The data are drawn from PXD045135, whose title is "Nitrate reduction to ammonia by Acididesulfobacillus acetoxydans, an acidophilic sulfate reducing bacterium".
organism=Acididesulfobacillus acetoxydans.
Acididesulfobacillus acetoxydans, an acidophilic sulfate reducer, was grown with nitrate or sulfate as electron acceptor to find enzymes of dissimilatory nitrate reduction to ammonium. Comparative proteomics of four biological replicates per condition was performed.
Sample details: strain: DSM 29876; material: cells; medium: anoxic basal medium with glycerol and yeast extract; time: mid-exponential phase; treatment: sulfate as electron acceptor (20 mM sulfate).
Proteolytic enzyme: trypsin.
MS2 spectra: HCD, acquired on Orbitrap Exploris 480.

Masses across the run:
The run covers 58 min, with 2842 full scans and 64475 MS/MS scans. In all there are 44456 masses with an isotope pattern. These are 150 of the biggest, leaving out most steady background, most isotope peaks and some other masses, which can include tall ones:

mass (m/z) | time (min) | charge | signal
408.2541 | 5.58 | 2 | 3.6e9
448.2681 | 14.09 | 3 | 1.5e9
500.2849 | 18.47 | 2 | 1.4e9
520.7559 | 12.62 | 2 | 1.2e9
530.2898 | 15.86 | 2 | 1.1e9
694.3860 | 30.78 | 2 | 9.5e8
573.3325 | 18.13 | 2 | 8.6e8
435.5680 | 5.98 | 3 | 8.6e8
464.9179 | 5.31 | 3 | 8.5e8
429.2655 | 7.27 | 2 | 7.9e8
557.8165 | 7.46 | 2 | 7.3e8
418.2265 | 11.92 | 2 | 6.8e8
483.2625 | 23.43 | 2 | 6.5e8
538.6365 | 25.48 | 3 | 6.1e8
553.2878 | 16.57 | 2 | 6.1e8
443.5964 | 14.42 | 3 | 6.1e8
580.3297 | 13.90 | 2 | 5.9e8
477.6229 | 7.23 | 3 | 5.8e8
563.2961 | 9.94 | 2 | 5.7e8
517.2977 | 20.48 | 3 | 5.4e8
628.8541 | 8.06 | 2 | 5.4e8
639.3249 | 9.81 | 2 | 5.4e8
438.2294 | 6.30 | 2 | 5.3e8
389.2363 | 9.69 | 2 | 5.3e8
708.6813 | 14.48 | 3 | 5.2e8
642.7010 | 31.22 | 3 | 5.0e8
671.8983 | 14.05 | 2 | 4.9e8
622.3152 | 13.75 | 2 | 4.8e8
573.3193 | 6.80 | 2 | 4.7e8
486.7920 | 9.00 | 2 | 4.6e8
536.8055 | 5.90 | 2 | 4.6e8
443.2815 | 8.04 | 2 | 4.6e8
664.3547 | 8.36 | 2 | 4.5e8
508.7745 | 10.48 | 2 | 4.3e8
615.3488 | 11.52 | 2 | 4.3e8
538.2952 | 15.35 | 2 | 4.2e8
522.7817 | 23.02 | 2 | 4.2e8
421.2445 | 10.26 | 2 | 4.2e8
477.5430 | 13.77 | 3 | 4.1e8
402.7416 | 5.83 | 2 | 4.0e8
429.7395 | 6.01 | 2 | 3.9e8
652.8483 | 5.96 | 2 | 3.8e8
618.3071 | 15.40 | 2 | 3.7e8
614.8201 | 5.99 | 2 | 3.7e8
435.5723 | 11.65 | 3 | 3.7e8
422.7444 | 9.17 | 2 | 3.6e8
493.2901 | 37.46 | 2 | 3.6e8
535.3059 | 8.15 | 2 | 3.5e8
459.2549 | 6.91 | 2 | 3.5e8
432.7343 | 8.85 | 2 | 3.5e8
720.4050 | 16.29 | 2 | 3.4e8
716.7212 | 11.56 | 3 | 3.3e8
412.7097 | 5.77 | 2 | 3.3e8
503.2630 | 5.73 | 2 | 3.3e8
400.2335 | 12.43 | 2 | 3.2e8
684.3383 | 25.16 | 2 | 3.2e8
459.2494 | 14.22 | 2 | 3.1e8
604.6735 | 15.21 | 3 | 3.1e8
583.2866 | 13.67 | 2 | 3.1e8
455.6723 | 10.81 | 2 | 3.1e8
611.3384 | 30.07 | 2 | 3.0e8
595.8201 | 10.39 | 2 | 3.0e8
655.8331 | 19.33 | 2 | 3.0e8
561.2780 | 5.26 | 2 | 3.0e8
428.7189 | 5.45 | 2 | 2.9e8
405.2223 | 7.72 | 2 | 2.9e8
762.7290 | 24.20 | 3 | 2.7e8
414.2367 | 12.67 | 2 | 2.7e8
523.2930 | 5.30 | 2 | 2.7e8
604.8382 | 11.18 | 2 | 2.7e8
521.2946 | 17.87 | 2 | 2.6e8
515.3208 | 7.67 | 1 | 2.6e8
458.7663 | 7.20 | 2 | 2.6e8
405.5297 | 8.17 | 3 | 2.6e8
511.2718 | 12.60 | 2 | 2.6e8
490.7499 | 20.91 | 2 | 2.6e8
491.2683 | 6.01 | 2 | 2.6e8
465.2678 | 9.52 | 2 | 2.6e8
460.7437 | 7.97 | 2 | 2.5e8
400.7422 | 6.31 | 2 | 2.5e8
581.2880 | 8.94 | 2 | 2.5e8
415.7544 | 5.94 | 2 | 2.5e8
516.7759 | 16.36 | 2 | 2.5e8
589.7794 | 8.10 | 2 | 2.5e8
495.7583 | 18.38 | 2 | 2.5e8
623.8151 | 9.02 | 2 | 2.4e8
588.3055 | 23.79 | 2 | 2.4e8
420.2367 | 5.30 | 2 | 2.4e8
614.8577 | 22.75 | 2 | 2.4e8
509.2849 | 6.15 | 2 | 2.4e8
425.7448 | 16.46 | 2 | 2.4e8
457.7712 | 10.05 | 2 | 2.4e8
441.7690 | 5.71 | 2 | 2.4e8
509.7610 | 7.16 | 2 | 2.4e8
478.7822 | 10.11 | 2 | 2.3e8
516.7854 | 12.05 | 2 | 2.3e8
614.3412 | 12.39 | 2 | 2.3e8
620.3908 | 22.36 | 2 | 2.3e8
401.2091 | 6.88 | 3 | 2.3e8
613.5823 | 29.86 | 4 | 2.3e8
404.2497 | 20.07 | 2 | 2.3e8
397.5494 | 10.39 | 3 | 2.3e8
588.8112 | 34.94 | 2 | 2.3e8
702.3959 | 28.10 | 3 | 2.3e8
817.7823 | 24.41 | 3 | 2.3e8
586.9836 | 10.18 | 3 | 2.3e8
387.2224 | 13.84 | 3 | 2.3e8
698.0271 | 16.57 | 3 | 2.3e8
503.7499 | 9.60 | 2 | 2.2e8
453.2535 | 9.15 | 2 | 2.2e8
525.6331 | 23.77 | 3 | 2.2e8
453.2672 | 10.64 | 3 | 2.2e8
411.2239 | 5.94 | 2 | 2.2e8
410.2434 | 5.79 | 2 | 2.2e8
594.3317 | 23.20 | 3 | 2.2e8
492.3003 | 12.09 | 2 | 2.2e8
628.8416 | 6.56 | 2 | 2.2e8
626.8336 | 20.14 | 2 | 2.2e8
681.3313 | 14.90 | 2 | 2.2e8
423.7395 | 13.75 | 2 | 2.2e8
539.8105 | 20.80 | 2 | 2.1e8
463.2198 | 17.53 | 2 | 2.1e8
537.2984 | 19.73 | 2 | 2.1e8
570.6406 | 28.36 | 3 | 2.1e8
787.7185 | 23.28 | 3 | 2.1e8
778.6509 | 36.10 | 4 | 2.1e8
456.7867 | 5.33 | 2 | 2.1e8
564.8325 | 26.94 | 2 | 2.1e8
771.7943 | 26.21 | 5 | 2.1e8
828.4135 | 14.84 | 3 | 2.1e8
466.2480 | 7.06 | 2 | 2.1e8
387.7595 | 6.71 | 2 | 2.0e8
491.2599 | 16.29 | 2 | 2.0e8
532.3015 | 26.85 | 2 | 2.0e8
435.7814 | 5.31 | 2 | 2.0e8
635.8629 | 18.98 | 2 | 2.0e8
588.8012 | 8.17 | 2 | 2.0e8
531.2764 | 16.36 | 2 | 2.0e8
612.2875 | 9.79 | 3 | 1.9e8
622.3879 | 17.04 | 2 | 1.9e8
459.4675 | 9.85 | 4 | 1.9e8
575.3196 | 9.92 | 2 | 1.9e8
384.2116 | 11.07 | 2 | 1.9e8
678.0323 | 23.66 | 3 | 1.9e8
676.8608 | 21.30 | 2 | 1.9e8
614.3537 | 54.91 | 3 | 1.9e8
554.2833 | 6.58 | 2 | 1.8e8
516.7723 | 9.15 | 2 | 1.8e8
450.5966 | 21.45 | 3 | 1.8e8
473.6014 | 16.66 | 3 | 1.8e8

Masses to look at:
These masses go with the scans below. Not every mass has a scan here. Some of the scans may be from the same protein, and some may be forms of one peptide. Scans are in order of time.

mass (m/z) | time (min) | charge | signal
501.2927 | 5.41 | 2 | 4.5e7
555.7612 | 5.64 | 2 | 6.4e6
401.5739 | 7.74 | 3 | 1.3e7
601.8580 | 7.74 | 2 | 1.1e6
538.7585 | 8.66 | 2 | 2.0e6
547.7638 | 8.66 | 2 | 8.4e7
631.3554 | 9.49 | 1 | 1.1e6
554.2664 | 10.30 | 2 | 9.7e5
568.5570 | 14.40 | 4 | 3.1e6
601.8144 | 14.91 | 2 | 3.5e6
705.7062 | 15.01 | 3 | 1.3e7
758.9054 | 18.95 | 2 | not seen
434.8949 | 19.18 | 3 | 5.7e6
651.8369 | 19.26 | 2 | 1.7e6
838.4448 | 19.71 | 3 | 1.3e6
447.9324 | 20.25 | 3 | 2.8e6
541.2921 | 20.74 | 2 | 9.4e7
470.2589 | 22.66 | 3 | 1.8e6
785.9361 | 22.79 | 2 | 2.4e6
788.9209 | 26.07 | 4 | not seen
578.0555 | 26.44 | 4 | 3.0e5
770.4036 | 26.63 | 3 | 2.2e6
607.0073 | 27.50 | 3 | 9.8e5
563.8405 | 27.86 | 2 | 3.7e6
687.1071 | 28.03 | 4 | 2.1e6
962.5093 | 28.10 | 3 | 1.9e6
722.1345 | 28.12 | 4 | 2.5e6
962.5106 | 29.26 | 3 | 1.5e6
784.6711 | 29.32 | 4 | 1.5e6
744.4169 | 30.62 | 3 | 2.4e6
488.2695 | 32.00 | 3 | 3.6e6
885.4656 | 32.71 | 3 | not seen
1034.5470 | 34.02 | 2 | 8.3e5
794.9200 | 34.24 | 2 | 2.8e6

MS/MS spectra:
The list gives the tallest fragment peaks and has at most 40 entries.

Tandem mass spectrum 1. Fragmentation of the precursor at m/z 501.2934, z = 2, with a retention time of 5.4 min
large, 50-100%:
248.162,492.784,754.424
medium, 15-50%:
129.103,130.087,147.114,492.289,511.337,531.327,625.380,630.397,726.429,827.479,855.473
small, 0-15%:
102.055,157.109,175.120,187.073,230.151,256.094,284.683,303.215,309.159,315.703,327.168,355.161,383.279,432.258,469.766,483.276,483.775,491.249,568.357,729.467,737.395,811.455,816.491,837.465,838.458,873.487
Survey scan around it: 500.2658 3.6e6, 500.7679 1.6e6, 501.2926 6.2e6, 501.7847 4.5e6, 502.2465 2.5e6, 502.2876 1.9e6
Proposed peptide: RLIQGGETK (firm)
Assignments: 102.055 [immonium E]; 129.103 [y(1)-H2O]; 130.087 [y(1)-NH3]; 147.114 [y(1)]; 187.073 [internal GE]; 230.151 [y(2)-H2O]; 248.162 [y(2)]; 284.683 [b(5)++]; 383.279 [b(3)]; 491.249 [y(5)]; 492.289 [precursor-H2O++]; 492.784 [precursor-NH3++]; 511.337 [b(4)]; 568.357 [b(5)]; 625.380 [b(6)]; 726.429 [a(7)]; 737.395 [b(7)-NH3]; 754.424 [b(7)]; 827.479 [a(8)]; 837.465 [b(8)-H2O]; 855.473 [b(8)]

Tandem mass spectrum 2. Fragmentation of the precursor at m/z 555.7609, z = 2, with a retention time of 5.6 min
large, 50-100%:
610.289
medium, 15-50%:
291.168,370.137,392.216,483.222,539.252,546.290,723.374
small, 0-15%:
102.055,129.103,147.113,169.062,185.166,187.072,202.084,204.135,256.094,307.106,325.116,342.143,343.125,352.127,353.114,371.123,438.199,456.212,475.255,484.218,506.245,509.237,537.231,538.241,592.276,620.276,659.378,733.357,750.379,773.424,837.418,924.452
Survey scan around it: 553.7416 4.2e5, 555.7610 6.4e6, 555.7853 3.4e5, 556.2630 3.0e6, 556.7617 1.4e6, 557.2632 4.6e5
Proposed peptide: EGSNLAM[Oxidation]TSGK (firm)
Assignments: 102.055 [a(1)]; 129.103 [y(1)-H2O]; 147.113 [y(1)]; 169.062 [b(2)-H2O]; 187.072 [b(2)]; 202.084 [internal SN]; 204.135 [y(2)]; 256.094 [b(3)-H2O]; 291.168 [y(3)]; 370.137 [b(4)-H2O]; 371.123 [b(4)-NH3]; 392.216 [y(4)]; 475.255 [y(5)-CH4SO]; 483.222 [b(5)-H2O]; 539.252 [y(5)]; 546.290 [y(6)-CH4SO]; 592.276 [y(6)-H2O]; 610.289 [y(6)]; 659.378 [y(7)-CH4SO]; 723.374 [y(7)]; 773.424 [y(8)-CH4SO]; 837.418 [y(8)]; 924.452 [y(9)]

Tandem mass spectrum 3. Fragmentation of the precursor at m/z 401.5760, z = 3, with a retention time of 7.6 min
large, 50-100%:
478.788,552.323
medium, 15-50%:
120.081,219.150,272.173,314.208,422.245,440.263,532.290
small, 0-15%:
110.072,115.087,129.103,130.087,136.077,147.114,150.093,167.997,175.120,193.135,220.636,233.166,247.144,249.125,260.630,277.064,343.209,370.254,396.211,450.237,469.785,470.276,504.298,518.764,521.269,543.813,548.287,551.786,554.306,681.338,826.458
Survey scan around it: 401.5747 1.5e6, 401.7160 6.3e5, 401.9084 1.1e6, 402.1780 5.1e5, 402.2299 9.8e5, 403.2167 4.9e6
Proposed peptide: VFITDRKPAR (firm)
Assignments: 120.081 [immonium F]; 175.120 [y(1)]; 219.150 [a(2)]; 247.144 [b(2)]; 314.208 [y(5)++]; 343.209 [y(3)]; 422.245 [y(7)++]; 469.785 [y(8)-H2O++]; 470.276 [b(8)-H2O++]; 478.788 [y(8)++]; 543.813 [y(9)-NH3++]; 552.323 [y(9)++]; 826.458 [y(7)-NH3]

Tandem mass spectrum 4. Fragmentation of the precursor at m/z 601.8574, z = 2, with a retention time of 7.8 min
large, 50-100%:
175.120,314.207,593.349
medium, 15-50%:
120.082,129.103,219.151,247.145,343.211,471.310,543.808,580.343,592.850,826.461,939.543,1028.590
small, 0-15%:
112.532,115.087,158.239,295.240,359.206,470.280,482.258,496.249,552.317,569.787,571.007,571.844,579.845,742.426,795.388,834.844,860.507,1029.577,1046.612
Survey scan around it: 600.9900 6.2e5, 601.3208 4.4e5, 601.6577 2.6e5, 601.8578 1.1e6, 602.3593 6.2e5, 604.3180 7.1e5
The same neutral mass as scan 3, in a different charge state and at about the same time. The peaks in common include that scan's b(2), y(1), y(3), y(5)++ and y(9)++.
Proposed peptide: VFITDRKPAR (firm)
Assignments: 120.082 [immonium F]; 175.120 [y(1)]; 219.151 [a(2)]; 247.145 [b(2)]; 314.207 [y(5)++]; 343.211 [y(3)]; 470.280 [b(8)-H2O++]; 471.310 [y(4)]; 543.808 [y(9)-NH3++]; 552.317 [y(9)++]; 592.850 [precursor-H2O++]; 593.349 [precursor-NH3++]; 742.426 [y(6)]; 826.461 [y(7)-NH3]; 860.507 [b(7)]; 939.543 [b(8)-H2O]; 1028.590 [b(9)]

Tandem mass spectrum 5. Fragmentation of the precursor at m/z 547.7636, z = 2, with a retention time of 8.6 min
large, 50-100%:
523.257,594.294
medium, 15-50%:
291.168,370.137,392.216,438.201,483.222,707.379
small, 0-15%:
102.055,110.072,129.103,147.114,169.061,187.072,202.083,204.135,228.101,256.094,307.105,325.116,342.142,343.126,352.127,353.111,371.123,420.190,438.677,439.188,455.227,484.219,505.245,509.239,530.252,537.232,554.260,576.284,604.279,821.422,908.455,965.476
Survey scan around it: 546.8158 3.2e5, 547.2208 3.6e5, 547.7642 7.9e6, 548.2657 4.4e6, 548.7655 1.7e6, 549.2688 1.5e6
Against scan 2, this peptide measures about 15.99 Da lighter. Shared peaks include that scan's b(2), y(1), y(2), y(3) and y(4). Moved by the same mass: that scan's y(5) to 523.257, y(6) to 594.294, y(7) to 707.379, y(8) to 821.422, y(9) to 908.455.
Proposed peptide: EGSNLAMTSGK (firm)
Assignments: 102.055 [a(1)]; 129.103 [y(1)-H2O]; 147.114 [y(1)]; 169.061 [b(2)-H2O]; 187.072 [b(2)]; 202.083 [internal SN]; 204.135 [y(2)]; 256.094 [b(3)-H2O]; 291.168 [y(3)]; 370.137 [b(4)-H2O]; 371.123 [b(4)-NH3]; 392.216 [y(4)]; 483.222 [b(5)-H2O]; 505.245 [y(5)-H2O]; 523.257 [y(5)]; 554.260 [b(6)-H2O]; 576.284 [y(6)-H2O]; 594.294 [y(6)]; 707.379 [y(7)]; 821.422 [y(8)]; 908.455 [y(9)]; 965.476 [y(10)]

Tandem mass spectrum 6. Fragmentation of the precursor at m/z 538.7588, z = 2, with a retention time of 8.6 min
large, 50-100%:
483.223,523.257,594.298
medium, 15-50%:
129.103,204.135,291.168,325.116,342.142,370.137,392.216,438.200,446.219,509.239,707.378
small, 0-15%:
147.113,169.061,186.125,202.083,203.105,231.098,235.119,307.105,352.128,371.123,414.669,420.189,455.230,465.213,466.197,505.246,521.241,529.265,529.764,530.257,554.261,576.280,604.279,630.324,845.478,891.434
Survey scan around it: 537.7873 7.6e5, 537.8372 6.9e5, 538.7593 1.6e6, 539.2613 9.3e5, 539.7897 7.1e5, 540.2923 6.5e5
Against scan 5, this peptide measures about 18.01 Da lighter. Recurring here: that scan's y(1), y(2), y(3), y(4), y(5), y(6) and y(7). Shifted by that mass: scan 5's b(2) to 169.061.
Proposed peptide: E[Dehydrated]GSNLAMTSGK (tentative); EGS[Dehydrated]NLAMTSGK (speculative)
The peaks do not settle the modification site.
Assignments for the first candidate: 129.103 [y(1)-H2O]; 147.113 [y(1)]; 169.061 [b(2)]; 186.125 [y(2)-H2O]; 202.083 [internal SN]; 204.135 [y(2)]; 291.168 [y(3)]; 342.142 [a(4)]; 352.128 [b(4)-H2O]; 370.137 [b(4)]; 392.216 [y(4)]; 446.219 [y(9)-NH3++]; 455.230 [a(5)]; 465.213 [b(5)-H2O]; 466.197 [b(5)-NH3]; 483.223 [b(5)]; 505.246 [y(5)-H2O]; 523.257 [y(5)]; 554.261 [b(6)]; 576.280 [y(6)-H2O]; 594.298 [y(6)]; 707.378 [y(7)]; 891.434 [y(9)-NH3]

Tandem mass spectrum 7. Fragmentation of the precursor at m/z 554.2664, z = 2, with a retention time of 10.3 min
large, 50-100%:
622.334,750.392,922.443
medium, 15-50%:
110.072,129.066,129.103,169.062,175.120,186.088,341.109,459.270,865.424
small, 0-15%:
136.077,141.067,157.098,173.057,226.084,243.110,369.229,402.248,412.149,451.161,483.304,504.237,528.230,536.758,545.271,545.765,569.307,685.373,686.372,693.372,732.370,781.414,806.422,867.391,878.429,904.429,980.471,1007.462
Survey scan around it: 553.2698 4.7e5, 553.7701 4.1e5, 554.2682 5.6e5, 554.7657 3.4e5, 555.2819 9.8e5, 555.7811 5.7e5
Proposed peptide: GQGDGAYGGGLR (firm)
Assignments: 129.066 [internal GA]; 136.077 [immonium Y]; 169.062 [b(2)-NH3]; 173.057 [internal GD]; 175.120 [y(1)]; 186.088 [b(2)]; 226.084 [b(3)-NH3]; 243.110 [b(3)]; 341.109 [b(4)-NH3]; 402.248 [y(4)]; 459.270 [y(5)]; 622.334 [y(6)]; 693.372 [y(7)]; 750.392 [y(8)]; 865.424 [y(9)]; 904.429 [y(10)-H2O]; 922.443 [y(10)]

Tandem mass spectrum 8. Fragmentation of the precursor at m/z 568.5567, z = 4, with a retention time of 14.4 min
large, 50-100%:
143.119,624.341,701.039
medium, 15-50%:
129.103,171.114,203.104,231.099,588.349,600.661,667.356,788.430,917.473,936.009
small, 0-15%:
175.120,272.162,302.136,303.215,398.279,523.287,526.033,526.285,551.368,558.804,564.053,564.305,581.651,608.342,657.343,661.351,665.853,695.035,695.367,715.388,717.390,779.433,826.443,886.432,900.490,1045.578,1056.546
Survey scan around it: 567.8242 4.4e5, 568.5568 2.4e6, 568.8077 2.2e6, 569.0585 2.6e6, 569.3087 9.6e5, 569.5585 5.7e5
Proposed peptide: GITEAGGQKVDVAKEAEGVEKR (firm)
Assignments: 143.119 [a(2)]; 171.114 [b(2)]; 175.120 [y(1)]; 203.104 [internal TE-CO]; 231.099 [internal TE]; 272.162 [b(3)]; 302.136 [internal TEA]; 303.215 [y(2)]; 523.287 [y(9)++]; 526.033 [y(20)++++]; 526.285 [y(20)++++ isotope]; 558.804 [y(10)++]; 564.053 [precursor-H2O++++]; 564.305 [precursor-NH3++++]; 581.651 [y(16)+++]; 588.349 [y(5)]; 600.661 [y(17)+++]; 608.342 [y(11)++]; 624.341 [y(18)+++]; 657.343 [y(12)-NH3++]; 665.853 [y(12)++]; 667.356 [y(19)+++]; 701.039 [y(20)+++]; 715.388 [y(13)++]; 717.390 [y(6)]; 779.433 [y(14)++]; 788.430 [y(7)]; 900.490 [y(17)++]; 917.473 [y(8)]; 936.009 [y(18)++]; 1045.578 [y(9)]; 1056.546 [b(11)]

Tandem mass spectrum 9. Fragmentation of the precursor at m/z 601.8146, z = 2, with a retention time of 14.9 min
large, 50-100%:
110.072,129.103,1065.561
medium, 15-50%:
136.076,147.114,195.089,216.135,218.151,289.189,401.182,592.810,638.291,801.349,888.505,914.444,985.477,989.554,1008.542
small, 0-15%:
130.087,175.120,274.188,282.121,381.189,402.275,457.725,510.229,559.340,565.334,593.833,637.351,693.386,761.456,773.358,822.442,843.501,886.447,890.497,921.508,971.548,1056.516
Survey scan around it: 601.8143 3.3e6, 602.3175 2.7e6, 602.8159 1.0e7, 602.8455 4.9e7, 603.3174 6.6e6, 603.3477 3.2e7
Proposed peptide: HGSVEQYLAAK (firm)
Assignments: 110.072 [immonium H]; 129.103 [y(1)-H2O]; 130.087 [y(1)-NH3]; 136.076 [immonium Y]; 147.114 [y(1)]; 195.089 [b(2)]; 218.151 [y(2)]; 282.121 [b(3)]; 289.189 [y(3)]; 381.189 [b(4)]; 401.182 [b(7)++]; 402.275 [y(4)]; 457.725 [b(8)++]; 510.229 [b(5)]; 565.334 [y(5)]; 592.810 [precursor-H2O++]; 638.291 [b(6)]; 773.358 [a(7)]; 801.349 [b(7)]; 822.442 [y(7)]; 886.447 [a(8)]; 914.444 [b(8)]; 921.508 [y(8)]; 985.477 [b(9)]; 1008.542 [y(9)]; 1056.516 [b(10)]; 1065.561 [y(10)]

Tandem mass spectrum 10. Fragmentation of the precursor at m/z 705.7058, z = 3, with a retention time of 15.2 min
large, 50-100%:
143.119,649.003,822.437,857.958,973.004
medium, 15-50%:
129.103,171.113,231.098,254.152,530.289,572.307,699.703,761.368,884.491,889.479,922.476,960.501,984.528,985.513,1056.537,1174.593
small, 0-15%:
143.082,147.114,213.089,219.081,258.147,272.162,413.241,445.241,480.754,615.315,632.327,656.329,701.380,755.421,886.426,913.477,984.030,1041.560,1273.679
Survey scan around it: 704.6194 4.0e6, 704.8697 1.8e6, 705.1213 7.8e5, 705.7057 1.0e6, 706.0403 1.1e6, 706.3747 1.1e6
Compared with scan 8, the neutral mass is about 156.10 Da lighter. Recurring here: scan 8's b(2), b(3) and b(11). Shifted by that mass, divided by the ion's charge: that scan's y(2) to 147.114 (y(1) here), y(7) to 632.327 (y(6) here), y(8) to 761.368 (y(7) here), y(9) to 889.479 (y(8) here), y(9)++ to 445.241 (y(8)++ here).
Proposed peptide: GITEAGGQKVDVAKEAEGVEK (firm)
Assignments: 129.103 [y(1)-H2O]; 143.119 [a(2)]; 147.114 [y(1)]; 171.113 [b(2)]; 213.089 [internal TE-H2O]; 231.098 [internal TE]; 254.152 [b(3)-H2O]; 258.147 [y(2)-H2O]; 272.162 [b(3)]; 445.241 [y(8)++]; 480.754 [y(9)++]; 530.289 [y(10)++]; 632.327 [y(6)]; 649.003 [y(19)+++]; 699.703 [precursor-H2O+++]; 701.380 [y(13)++]; 761.368 [y(7)]; 822.437 [y(16)++]; 857.958 [y(17)++]; 889.479 [y(8)]; 913.477 [y(18)-H2O++]; 922.476 [y(18)++]; 960.501 [y(9)]; 973.004 [y(19)++]; 1041.560 [y(10)-H2O]; 1056.537 [b(11)]; 1174.593 [y(11)]; 1273.679 [y(12)]

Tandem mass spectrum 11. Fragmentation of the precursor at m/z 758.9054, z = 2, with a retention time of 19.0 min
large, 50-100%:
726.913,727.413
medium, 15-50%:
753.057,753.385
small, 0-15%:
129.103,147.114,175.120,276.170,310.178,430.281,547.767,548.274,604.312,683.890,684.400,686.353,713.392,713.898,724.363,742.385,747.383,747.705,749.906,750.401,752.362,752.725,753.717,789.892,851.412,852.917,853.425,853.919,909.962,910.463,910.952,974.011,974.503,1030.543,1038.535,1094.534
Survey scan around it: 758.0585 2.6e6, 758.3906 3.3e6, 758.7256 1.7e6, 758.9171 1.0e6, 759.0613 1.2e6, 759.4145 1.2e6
Proposed peptide: M[Oxidation]RDSFVVKDLYK (good)
Assignments: 129.103 [y(1)-H2O]; 147.114 [y(1)]; 310.178 [y(2)]; 547.767 [b(9)++]; 548.274 [b(9)++ isotope]; 604.312 [b(10)++]; 851.412 [b(7)]; 1030.543 [b(9)-CH4SO]; 1094.534 [b(9)]

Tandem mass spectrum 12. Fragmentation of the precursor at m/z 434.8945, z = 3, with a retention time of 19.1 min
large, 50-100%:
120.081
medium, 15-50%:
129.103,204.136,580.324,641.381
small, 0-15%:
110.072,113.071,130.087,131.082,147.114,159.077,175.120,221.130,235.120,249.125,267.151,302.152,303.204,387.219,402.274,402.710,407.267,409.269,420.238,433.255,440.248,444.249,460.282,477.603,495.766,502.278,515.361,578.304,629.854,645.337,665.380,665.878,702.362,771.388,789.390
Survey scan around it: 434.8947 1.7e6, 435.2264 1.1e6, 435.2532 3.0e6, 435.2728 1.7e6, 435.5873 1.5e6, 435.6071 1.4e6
Proposed peptide: FFETHPHFLK (firm)
Assignments: 110.072 [immonium H]; 120.081 [immonium F]; 129.103 [y(1)-H2O]; 130.087 [y(1)-NH3]; 147.114 [y(1)]; 204.136 [y(3)++]; 235.120 [internal HP]; 267.151 [a(2)]; 407.267 [y(3)]; 440.248 [y(7)++]; 495.766 [y(8)-H2O++]; 578.304 [y(9)++]; 641.381 [y(5)]
Further peaks fit a co-eluting peptide: LRYPDGSLVVGK/3 at m/z 435.25, with 303.204 [y(3)]; 402.274 [y(4)]; 433.255 [b(3)]; 515.361 [y(5)]; 645.337 [b(5)]; 702.362 [b(6)]; 789.390 [b(7)]

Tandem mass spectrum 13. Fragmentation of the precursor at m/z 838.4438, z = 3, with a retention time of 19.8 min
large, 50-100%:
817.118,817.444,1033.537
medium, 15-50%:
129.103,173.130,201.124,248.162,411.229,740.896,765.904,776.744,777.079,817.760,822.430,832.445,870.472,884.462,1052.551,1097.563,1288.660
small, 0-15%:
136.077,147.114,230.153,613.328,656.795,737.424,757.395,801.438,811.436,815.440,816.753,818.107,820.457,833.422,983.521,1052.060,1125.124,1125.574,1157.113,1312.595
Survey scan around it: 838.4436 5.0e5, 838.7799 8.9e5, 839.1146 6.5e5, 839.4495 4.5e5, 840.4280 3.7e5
Proposed peptide: TVVIERGDYPGTKNVM[Oxidation]GGVLYTK (firm)
Assignments: 129.103 [y(1)-H2O]; 136.077 [immonium Y]; 147.114 [y(1)]; 173.130 [a(2)]; 201.124 [b(2)]; 230.153 [y(2)-H2O]; 248.162 [y(2)]; 411.229 [y(3)]; 737.424 [y(7)]; 740.896 [y(14)++]; 757.395 [b(14)-NH3++]; 765.904 [b(14)++]; 815.440 [b(15)++]; 817.118 [precursor-CH4SO+++]; 820.457 [y(8)-CH4SO]; 822.430 [y(15)++]; 832.445 [precursor-H2O+++]; 870.472 [b(8)]; 884.462 [y(8)]; 983.521 [y(9)]; 1033.537 [b(9)]; 1052.060 [b(20)++]; 1097.563 [y(10)]; 1157.113 [y(21)++]; 1288.660 [b(12)]

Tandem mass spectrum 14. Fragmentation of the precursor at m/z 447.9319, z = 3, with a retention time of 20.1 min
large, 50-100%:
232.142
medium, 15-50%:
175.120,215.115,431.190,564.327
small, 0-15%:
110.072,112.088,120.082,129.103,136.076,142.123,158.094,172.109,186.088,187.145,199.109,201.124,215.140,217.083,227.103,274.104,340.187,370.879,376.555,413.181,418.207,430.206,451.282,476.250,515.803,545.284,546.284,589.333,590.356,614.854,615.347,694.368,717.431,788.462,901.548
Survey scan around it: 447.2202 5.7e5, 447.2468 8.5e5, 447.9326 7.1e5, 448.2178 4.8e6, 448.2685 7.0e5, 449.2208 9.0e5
Proposed peptide: ITPELAKLTAER (firm)
Assignments: 112.088 [immonium R-NH3]; 158.094 [y(1)-NH3]; 175.120 [y(1)]; 187.145 [a(2)]; 215.140 [b(2)]; 340.187 [internal PEL]; 376.555 [y(10)+++]; 451.282 [y(8)++]; 476.250 [y(4)]; 515.803 [y(9)++]; 564.327 [y(10)++]; 589.333 [y(5)]; 614.854 [y(11)++]; 717.431 [y(6)]; 788.462 [y(7)]; 901.548 [y(8)]

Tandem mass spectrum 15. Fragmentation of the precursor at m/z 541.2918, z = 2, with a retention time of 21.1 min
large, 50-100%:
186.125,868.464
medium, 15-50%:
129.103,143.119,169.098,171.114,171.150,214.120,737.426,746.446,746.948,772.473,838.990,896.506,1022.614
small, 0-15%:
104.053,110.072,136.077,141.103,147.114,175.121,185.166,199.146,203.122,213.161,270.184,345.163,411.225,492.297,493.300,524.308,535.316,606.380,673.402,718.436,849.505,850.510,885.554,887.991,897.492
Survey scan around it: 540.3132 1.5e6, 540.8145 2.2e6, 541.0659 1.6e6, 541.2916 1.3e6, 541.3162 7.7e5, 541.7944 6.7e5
Relative to scan 13, this peptide measures about 1431.74 Da lighter. Recurring here: that scan's y(1), y(3) and y(7).
Proposed peptide: NVMGGVLYTK (firm)
Assignments: 104.053 [immonium M]; 129.103 [y(1)-H2O]; 136.077 [immonium Y]; 147.114 [y(1)]; 186.125 [a(2)]; 214.120 [b(2)]; 345.163 [b(3)]; 411.225 [y(3)]; 524.308 [y(4)]; 737.426 [y(7)]; 868.464 [y(8)]
Further peaks fit a co-eluting peptide: VAVVDGQGGGIGKHIVEQLRK/4 at m/z 540.81, with 171.114 [b(2)]; 270.184 [b(3)]; 673.402 [y(5)]; 772.473 [y(6)]; 885.554 [y(7)]; 1022.614 [y(8)]

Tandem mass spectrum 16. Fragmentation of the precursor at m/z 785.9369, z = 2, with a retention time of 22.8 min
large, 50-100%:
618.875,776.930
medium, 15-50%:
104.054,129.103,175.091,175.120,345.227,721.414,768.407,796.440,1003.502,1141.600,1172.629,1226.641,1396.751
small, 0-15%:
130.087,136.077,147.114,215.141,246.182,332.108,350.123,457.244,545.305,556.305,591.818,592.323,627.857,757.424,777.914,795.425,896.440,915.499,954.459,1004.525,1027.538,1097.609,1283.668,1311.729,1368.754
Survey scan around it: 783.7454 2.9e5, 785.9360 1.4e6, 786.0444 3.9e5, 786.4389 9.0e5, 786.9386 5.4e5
Proposed peptide: ELGLSREQIAEGLR (firm)
Assignments: 175.120 [y(1)]; 215.141 [a(2)]; 345.227 [y(3)]; 457.244 [b(8)++]; 545.305 [y(5)]; 721.414 [y(13)++]; 776.930 [precursor-H2O++]; 915.499 [y(8)]; 1097.609 [b(10)]; 1141.600 [y(10)-NH3]; 1226.641 [b(11)]; 1283.668 [b(12)]; 1368.754 [a(13)]; 1396.751 [b(13)]

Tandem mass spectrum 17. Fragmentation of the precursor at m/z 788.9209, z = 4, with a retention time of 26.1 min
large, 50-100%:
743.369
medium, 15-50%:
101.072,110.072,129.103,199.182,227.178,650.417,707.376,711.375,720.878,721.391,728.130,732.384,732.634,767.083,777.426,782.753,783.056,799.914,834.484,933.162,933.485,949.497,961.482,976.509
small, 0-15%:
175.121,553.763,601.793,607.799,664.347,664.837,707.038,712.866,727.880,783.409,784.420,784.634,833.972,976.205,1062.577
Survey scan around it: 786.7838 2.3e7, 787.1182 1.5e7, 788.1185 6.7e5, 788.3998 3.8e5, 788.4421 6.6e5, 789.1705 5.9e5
Proposed peptide: LIQGGETKEYLAHLIPEGGYNAM[Oxidation]PKLHR selected as M+1 (tentative)
Assignments: 101.072 [immonium Q]; 110.072 [immonium H]; 175.121 [y(1)]; 199.182 [a(2)]; 227.178 [b(2)]; 650.417 [y(5)]; 711.375 [y(13)-CH4SO++]; 720.878 [b(13)++]; 743.369 [y(13)++]; 777.426 [b(14)++]; 784.420 [precursor-NH3++++]; 799.914 [y(14)++]; 833.972 [b(15)++]; 933.162 [y(25)+++]

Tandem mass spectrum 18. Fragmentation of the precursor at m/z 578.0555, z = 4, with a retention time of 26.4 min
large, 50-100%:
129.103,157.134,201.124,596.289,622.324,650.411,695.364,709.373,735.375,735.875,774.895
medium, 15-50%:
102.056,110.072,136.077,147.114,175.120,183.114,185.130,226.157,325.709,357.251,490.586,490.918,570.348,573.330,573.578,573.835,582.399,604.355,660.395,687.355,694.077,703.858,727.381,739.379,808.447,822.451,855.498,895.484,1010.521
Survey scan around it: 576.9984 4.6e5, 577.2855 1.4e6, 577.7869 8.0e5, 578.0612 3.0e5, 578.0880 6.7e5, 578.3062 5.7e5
Proposed peptide: EYLAHLIPEGGYNAMPKLHR (good)
Assignments: 102.056 [a(1)]; 110.072 [immonium H]; 136.077 [immonium Y]; 175.120 [y(1)]; 325.709 [y(5)++]; 490.586 [y(13)+++]; 490.918 [y(13)+++ isotope]; 596.289 [b(5)-H2O]; 622.324 [y(11)++]; 650.411 [y(5)]; 709.373 [b(6)-H2O]; 727.381 [b(6)]; 735.375 [y(13)++]; 735.875 [y(13)++ isotope]; 822.451 [b(7)-H2O]

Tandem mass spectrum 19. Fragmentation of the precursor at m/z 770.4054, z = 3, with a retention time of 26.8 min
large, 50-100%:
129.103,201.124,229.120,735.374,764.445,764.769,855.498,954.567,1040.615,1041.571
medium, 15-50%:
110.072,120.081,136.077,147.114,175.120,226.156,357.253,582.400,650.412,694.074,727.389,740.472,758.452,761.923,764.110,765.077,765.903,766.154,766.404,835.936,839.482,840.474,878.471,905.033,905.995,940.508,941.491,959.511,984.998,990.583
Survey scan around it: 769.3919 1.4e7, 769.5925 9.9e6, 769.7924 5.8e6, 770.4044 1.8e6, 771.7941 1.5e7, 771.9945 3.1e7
Same neutral mass as scan 18, in a different charge state and at about the same time. Shared peaks include scan 18's b(6), y(1), y(5) and y(13)++.
Proposed peptide: EYLAHLIPEGGYNAMPKLHR (tentative)
Assignments: 110.072 [immonium H]; 136.077 [immonium Y]; 175.120 [y(1)]; 650.412 [y(5)]; 727.389 [b(6)]; 735.374 [y(13)++]; 840.474 [b(7)]

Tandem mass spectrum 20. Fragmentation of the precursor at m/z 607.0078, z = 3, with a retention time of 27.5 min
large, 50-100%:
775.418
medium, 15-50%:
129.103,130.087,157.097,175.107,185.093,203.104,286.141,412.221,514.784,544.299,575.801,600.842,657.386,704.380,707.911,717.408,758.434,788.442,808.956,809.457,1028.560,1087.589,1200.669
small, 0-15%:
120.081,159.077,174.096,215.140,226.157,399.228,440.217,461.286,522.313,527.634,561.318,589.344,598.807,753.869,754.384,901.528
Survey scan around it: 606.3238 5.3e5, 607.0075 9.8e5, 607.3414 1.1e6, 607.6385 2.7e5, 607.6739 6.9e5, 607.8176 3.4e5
Proposed peptide: TTTTTLIGELAQQTGRK (firm)
Assignments: 129.103 [y(1)-H2O]; 130.087 [y(1)-NH3]; 159.077 [internal TG]; 175.107 [a(2)]; 185.093 [b(2)-H2O]; 203.104 [b(2)]; 215.140 [internal TL]; 286.141 [b(3)-H2O]; 461.286 [y(4)]; 544.299 [y(10)++]; 589.344 [y(5)]; 600.842 [y(11)++]; 657.386 [y(12)++]; 707.911 [y(13)++]; 717.408 [y(6)]; 758.434 [y(14)++]; 788.442 [y(7)]; 808.956 [y(15)++]; 809.457 [y(15)++ isotope]; 901.528 [y(8)]; 1087.589 [y(10)]; 1200.669 [y(11)]

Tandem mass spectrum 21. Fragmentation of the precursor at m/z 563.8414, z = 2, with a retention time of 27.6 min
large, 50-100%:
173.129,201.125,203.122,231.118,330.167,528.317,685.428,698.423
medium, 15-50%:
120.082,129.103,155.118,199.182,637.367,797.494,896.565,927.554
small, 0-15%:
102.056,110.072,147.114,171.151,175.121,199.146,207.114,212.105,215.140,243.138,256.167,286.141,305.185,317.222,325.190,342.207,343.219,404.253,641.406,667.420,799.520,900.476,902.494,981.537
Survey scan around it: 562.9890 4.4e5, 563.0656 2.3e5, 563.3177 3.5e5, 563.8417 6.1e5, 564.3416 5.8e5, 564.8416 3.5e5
Proposed peptide: VMVVGIPNIGK (firm)
Assignments: 129.103 [y(1)-H2O]; 147.114 [y(1)]; 171.151 [internal VV-CO]; 199.146 [internal VV]; 203.122 [a(2)]; 212.105 [internal PN]; 231.118 [b(2)]; 256.167 [internal VVG]; 317.222 [y(3)]; 325.190 [internal IPN]; 528.317 [y(5)]; 641.406 [y(6)]; 698.423 [y(7)]; 797.494 [y(8)]; 896.565 [y(9)]

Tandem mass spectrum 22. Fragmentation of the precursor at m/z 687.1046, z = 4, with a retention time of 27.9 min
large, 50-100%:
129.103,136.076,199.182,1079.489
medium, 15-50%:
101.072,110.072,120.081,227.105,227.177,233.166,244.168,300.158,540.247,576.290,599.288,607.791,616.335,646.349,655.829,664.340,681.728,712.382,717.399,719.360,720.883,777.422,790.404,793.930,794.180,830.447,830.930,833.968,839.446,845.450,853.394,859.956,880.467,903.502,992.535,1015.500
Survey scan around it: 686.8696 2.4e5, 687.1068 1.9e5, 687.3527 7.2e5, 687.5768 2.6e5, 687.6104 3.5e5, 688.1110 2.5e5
Proposed peptide: LIQGGETKEYLAHLIPEGGYNAM[Oxidation]PK (good)
Assignments: 101.072 [immonium Q]; 110.072 [immonium H]; 129.103 [y(1)-H2O]; 136.076 [immonium Y]; 199.182 [a(2)]; 227.105 [internal PE]; 227.177 [b(2)]; 244.168 [y(2)]; 540.247 [y(10)++]; 576.290 [y(5)]; 720.883 [b(13)++]; 777.422 [b(14)++]; 833.968 [b(15)++]; 853.394 [y(8)]; 1079.489 [y(10)]

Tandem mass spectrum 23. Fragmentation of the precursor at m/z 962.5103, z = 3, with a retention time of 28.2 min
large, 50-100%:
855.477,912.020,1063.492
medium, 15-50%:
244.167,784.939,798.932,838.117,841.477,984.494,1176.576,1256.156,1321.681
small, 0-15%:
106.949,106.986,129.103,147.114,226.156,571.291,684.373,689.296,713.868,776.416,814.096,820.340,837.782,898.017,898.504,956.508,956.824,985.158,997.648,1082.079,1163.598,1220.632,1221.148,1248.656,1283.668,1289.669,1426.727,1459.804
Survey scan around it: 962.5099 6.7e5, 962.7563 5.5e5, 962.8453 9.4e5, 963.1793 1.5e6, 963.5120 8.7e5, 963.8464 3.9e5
Proposed peptide: RLIQGGETKEYLAHLIPEGGYNAMPK (good)
Assignments: 129.103 [y(1)-H2O]; 147.114 [y(1)]; 226.156 [y(2)-H2O]; 244.167 [y(2)]; 713.868 [y(13)++]; 798.932 [b(14)++]; 855.477 [b(8)]; 912.020 [b(16)++]; 956.508 [precursor-H2O+++]; 956.824 [precursor-NH3+++]; 1063.492 [y(10)]; 1082.079 [b(20)++]; 1163.598 [b(21)++]; 1176.576 [y(11)]; 1220.632 [b(22)++]; 1256.156 [b(23)++]; 1289.669 [y(12)]; 1321.681 [b(24)++]; 1426.727 [y(13)]; 1459.804 [b(13)]

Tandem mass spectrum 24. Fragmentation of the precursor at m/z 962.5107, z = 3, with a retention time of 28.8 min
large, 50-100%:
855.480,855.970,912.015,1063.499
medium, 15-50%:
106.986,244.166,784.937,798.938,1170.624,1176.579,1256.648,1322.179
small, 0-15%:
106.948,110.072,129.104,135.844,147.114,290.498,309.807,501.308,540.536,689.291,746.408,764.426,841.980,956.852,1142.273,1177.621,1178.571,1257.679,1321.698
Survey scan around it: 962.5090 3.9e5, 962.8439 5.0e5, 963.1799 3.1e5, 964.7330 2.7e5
The same precursor as scan 23. Shared peaks include scan 23's b(8), b(14)++, b(16)++, b(24)++, y(1), y(2), y(10) and y(11).
Proposed peptide: RLIQGGETKEYLAHLIPEGGYNAMPK (tentative)
Assignments: 110.072 [immonium H]; 129.104 [y(1)-H2O]; 147.114 [y(1)]; 244.166 [y(2)]; 798.938 [b(14)++]; 855.480 [b(8)]; 912.015 [b(16)++]; 956.852 [precursor-NH3+++]; 1063.499 [y(10)]; 1176.579 [y(11)]; 1257.679 [b(11)-H2O]; 1321.698 [b(24)++]

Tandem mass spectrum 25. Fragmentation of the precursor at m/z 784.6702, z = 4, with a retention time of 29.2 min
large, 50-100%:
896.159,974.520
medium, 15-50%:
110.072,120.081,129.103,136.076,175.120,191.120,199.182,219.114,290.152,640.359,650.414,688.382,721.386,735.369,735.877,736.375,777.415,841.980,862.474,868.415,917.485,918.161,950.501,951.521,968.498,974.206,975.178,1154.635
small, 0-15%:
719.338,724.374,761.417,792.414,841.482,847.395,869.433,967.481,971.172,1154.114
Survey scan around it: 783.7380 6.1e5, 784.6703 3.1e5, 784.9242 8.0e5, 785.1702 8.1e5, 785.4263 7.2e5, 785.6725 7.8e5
Relative to scan 18, this peptide measures about 826.46 Da heavier. The peaks in common include that scan's y(1), y(5) and y(13)++.
Proposed peptide: LIQGGETKEYLAHLIPEGGYNAMPKLHR (tentative)
Assignments: 110.072 [immonium H]; 136.076 [immonium Y]; 175.120 [y(1)]; 199.182 [a(2)]; 650.414 [y(5)]; 735.369 [y(13)++]; 777.415 [b(14)++]

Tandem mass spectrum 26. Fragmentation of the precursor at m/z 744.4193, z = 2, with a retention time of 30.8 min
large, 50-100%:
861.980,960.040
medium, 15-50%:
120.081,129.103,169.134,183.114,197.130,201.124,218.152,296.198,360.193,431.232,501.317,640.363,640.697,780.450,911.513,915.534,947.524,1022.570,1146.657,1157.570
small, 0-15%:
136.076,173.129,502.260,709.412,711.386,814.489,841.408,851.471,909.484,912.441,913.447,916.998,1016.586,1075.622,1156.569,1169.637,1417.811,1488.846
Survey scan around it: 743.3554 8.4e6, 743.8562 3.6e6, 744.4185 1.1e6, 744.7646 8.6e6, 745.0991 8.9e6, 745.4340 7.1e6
Proposed peptide: unassigned

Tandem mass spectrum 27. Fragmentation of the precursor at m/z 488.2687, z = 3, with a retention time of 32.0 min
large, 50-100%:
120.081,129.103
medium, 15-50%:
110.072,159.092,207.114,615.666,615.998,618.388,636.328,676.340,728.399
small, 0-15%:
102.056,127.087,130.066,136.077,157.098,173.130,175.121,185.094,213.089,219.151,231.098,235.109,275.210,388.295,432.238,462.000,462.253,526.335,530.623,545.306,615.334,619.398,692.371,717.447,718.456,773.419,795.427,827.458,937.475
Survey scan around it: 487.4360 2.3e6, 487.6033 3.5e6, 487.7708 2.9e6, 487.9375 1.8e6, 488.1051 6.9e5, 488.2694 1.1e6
Proposed peptide: AKGGLVSDVFGAWR (good)
Assignments: 120.081 [immonium F]; 159.092 [immonium W]; 175.121 [y(1)]; 432.238 [y(3)]; 526.335 [b(6)]; 636.328 [y(5)]; 728.399 [b(8)]; 827.458 [b(9)]

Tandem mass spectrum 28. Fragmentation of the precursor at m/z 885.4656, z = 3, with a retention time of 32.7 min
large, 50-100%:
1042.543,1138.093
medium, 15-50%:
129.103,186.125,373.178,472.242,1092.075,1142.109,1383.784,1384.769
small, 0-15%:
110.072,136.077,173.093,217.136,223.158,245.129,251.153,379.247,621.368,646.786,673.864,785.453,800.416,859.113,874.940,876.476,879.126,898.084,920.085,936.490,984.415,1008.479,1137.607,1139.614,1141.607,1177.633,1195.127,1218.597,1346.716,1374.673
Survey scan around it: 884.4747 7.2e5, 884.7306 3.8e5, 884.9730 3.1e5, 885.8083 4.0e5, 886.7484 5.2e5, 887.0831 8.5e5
Proposed peptide: ATEAVVPDFW[Oxidation]QSAPLERPVIEQR (speculative)
Assignments: 173.093 [b(2)]; 373.178 [b(4)]; 472.242 [b(5)]; 936.490 [y(15)++]; 1042.543 [y(17)++]; 1092.075 [y(18)++]; 1141.607 [y(19)++]; 1142.109 [y(19)++ isotope]

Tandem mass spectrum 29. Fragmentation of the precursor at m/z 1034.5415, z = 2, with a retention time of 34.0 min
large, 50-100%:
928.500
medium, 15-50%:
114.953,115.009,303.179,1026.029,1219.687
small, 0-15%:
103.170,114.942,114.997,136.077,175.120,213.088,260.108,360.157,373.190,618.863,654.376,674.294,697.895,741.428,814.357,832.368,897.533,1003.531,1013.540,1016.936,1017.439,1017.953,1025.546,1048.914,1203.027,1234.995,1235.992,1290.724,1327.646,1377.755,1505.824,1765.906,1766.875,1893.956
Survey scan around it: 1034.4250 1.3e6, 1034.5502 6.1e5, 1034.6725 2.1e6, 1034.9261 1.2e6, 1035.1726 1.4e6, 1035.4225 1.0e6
Proposed peptide: PDFWQSAPLERPVIEQR (firm)
Assignments: 175.120 [y(1)]; 213.088 [b(2)]; 303.179 [y(2)]; 360.157 [b(3)]; 618.863 [y(10)++]; 654.376 [y(11)++]; 674.294 [b(5)]; 697.895 [y(12)++]; 741.428 [y(6)]; 814.357 [b(7)-H2O]; 832.368 [b(7)]; 897.533 [y(7)]; 928.500 [y(15)++]; 1025.546 [precursor-H2O++]; 1026.029 [precursor-NH3++]; 1219.687 [y(10)-NH3]; 1290.724 [y(11)-NH3]; 1327.646 [b(11)]; 1377.755 [y(12)-NH3]; 1505.824 [y(13)-NH3]; 1765.906 [b(15)]; 1893.956 [b(16)]

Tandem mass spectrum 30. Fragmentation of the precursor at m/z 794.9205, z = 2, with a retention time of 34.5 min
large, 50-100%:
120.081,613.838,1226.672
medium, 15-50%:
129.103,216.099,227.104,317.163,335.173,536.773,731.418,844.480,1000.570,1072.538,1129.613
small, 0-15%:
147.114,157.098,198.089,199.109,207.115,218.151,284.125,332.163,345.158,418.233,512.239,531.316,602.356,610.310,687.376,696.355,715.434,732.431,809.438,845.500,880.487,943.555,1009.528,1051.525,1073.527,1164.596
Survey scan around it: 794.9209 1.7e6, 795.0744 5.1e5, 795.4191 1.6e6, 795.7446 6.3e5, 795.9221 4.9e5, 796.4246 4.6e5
Proposed peptide: AGSFPEGVELAIAEAK (firm)
Assignments: 120.081 [immonium F]; 129.103 [y(1)-H2O]; 147.114 [y(1)]; 157.098 [internal GV]; 198.089 [b(3)-H2O]; 199.109 [internal PE-CO]; 216.099 [b(3)]; 218.151 [y(2)]; 227.104 [internal PE]; 284.125 [internal PEG]; 345.158 [b(4)-H2O]; 418.233 [y(4)]; 512.239 [internal PEGVE]; 531.316 [y(5)]; 602.356 [y(6)]; 613.838 [y(12)++]; 687.376 [y(13)++]; 715.434 [y(7)]; 844.480 [y(8)]; 943.555 [y(9)]; 1000.570 [y(10)]; 1129.613 [y(11)]; 1226.672 [y(12)]
Further peaks fit a co-eluting peptide: SPFLEKYADLFPEDPMKEVK/3 at m/z 795.08, with 332.163 [b(3)]; 731.418 [y(6)]; 1072.538 [y(9)]; 1164.596 [b(10)]

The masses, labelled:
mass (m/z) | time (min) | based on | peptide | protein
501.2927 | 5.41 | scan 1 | RLIQGGETK | Protein FixC (A0A8S0VXG4)
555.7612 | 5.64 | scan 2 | EGSNLAM[Oxidation]TSGK | Protein FixC (A0A8S0VXG4)
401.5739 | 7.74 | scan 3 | VFITDRKPAR | murD
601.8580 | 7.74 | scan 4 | VFITDRKPAR | murD
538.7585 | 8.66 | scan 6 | E[Dehydrated]GSNLAMTSGK (site uncertain) | Protein FixC (A0A8S0VXG4)
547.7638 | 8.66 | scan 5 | EGSNLAMTSGK | Protein FixC (A0A8S0VXG4)
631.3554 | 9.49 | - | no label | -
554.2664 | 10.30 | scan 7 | GQGDGAYGGGLR | Conserved protein with an ATPase domain (A0A8S0X0G8)
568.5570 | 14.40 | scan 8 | GITEAGGQKVDVAKEAEGVEKR | murD
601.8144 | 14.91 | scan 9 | HGSVEQYLAAK | murD
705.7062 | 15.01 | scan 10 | GITEAGGQKVDVAKEAEGVEK | murD
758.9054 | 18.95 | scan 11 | M[Oxidation]RDSFVVKDLYK | Protein FixC (A0A8S0VXG4)
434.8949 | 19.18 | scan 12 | FFETHPHFLK | Protein FixC (A0A8S0VXG4)
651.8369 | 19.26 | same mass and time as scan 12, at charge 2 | FFETHPHFLK | Protein FixC (A0A8S0VXG4)
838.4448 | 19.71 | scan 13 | TVVIERGDYPGTKNVM[Oxidation]GGVLYTK | Protein FixC (A0A8S0VXG4)
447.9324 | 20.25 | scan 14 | ITPELAKLTAER | Ribosome biogenesis GTPase A (A0A8S0XCP4)
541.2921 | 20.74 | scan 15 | NVMGGVLYTK | Protein FixC (A0A8S0VXG4)
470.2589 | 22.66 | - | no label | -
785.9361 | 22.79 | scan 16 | ELGLSREQIAEGLR | murD
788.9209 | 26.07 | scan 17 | LIQGGETKEYLAHLIPEGGYNAM[Oxidation]PKLHR selected as M+1 (uncertain) | Protein FixC (A0A8S0VXG4), if the peptide is right
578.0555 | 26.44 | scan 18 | EYLAHLIPEGGYNAMPKLHR | Protein FixC (A0A8S0VXG4)
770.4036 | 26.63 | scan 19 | EYLAHLIPEGGYNAMPKLHR (uncertain) | Protein FixC (A0A8S0VXG4), if the peptide is right
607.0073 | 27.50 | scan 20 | TTTTTLIGELAQQTGRK | murD
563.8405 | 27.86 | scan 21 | VMVVGIPNIGK | Ribosome biogenesis GTPase A (A0A8S0XCP4)
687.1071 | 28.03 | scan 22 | LIQGGETKEYLAHLIPEGGYNAM[Oxidation]PK | Protein FixC (A0A8S0VXG4)
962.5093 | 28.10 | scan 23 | RLIQGGETKEYLAHLIPEGGYNAMPK | Protein FixC (A0A8S0VXG4)
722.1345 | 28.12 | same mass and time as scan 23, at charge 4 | RLIQGGETKEYLAHLIPEGGYNAMPK | Protein FixC (A0A8S0VXG4)
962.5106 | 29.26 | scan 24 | RLIQGGETKEYLAHLIPEGGYNAMPK (uncertain) | Protein FixC (A0A8S0VXG4), if the peptide is right
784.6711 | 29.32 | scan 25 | LIQGGETKEYLAHLIPEGGYNAMPKLHR (uncertain) | Protein FixC (A0A8S0VXG4), if the peptide is right
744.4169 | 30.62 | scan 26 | no label | -
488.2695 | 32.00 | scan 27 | AKGGLVSDVFGAWR | Protein FixC (A0A8S0VXG4)
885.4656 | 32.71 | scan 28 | ATEAVVPDFW[Oxidation]QSAPLERPVIEQR (only a guess) | Protein FixC (A0A8S0VXG4), if the peptide is right
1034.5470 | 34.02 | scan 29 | PDFWQSAPLERPVIEQR | Protein FixC (A0A8S0VXG4)
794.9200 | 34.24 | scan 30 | AGSFPEGVELAIAEAK | murD

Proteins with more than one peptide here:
- Scans 1, 2, 5, 6, 11, 12, 13, 15, 18, 22, 23, 27 and 29: 11 peptides of Protein FixC (DEACI_2543, A0A8S0VXG4). These scans cover residues 29-51, 58-74, 266-294, 313-323, 350-361, 368-377 and 414-427 of its 431 residues. Scans 17, 19, 24, 25 and 28 may belong here too.
- Scans 3, 4, 8, 9, 10, 16, 20 and 30: 7 peptides of UDP-N-acetylmuramoylalanine--D-glutamate ligase (murD, A0A8S0X6Y9). These scans cover residues 45-54, 133-149, 206-216, 306-319, 414-429 and 473-494 of its 515 residues.
- Scans 14 and 21: 2 peptides of Ribosome biogenesis GTPase A (DEACI_0885, A0A8S0XCP4). These scans cover residues 95-106 and 122-132 of its 273 residues.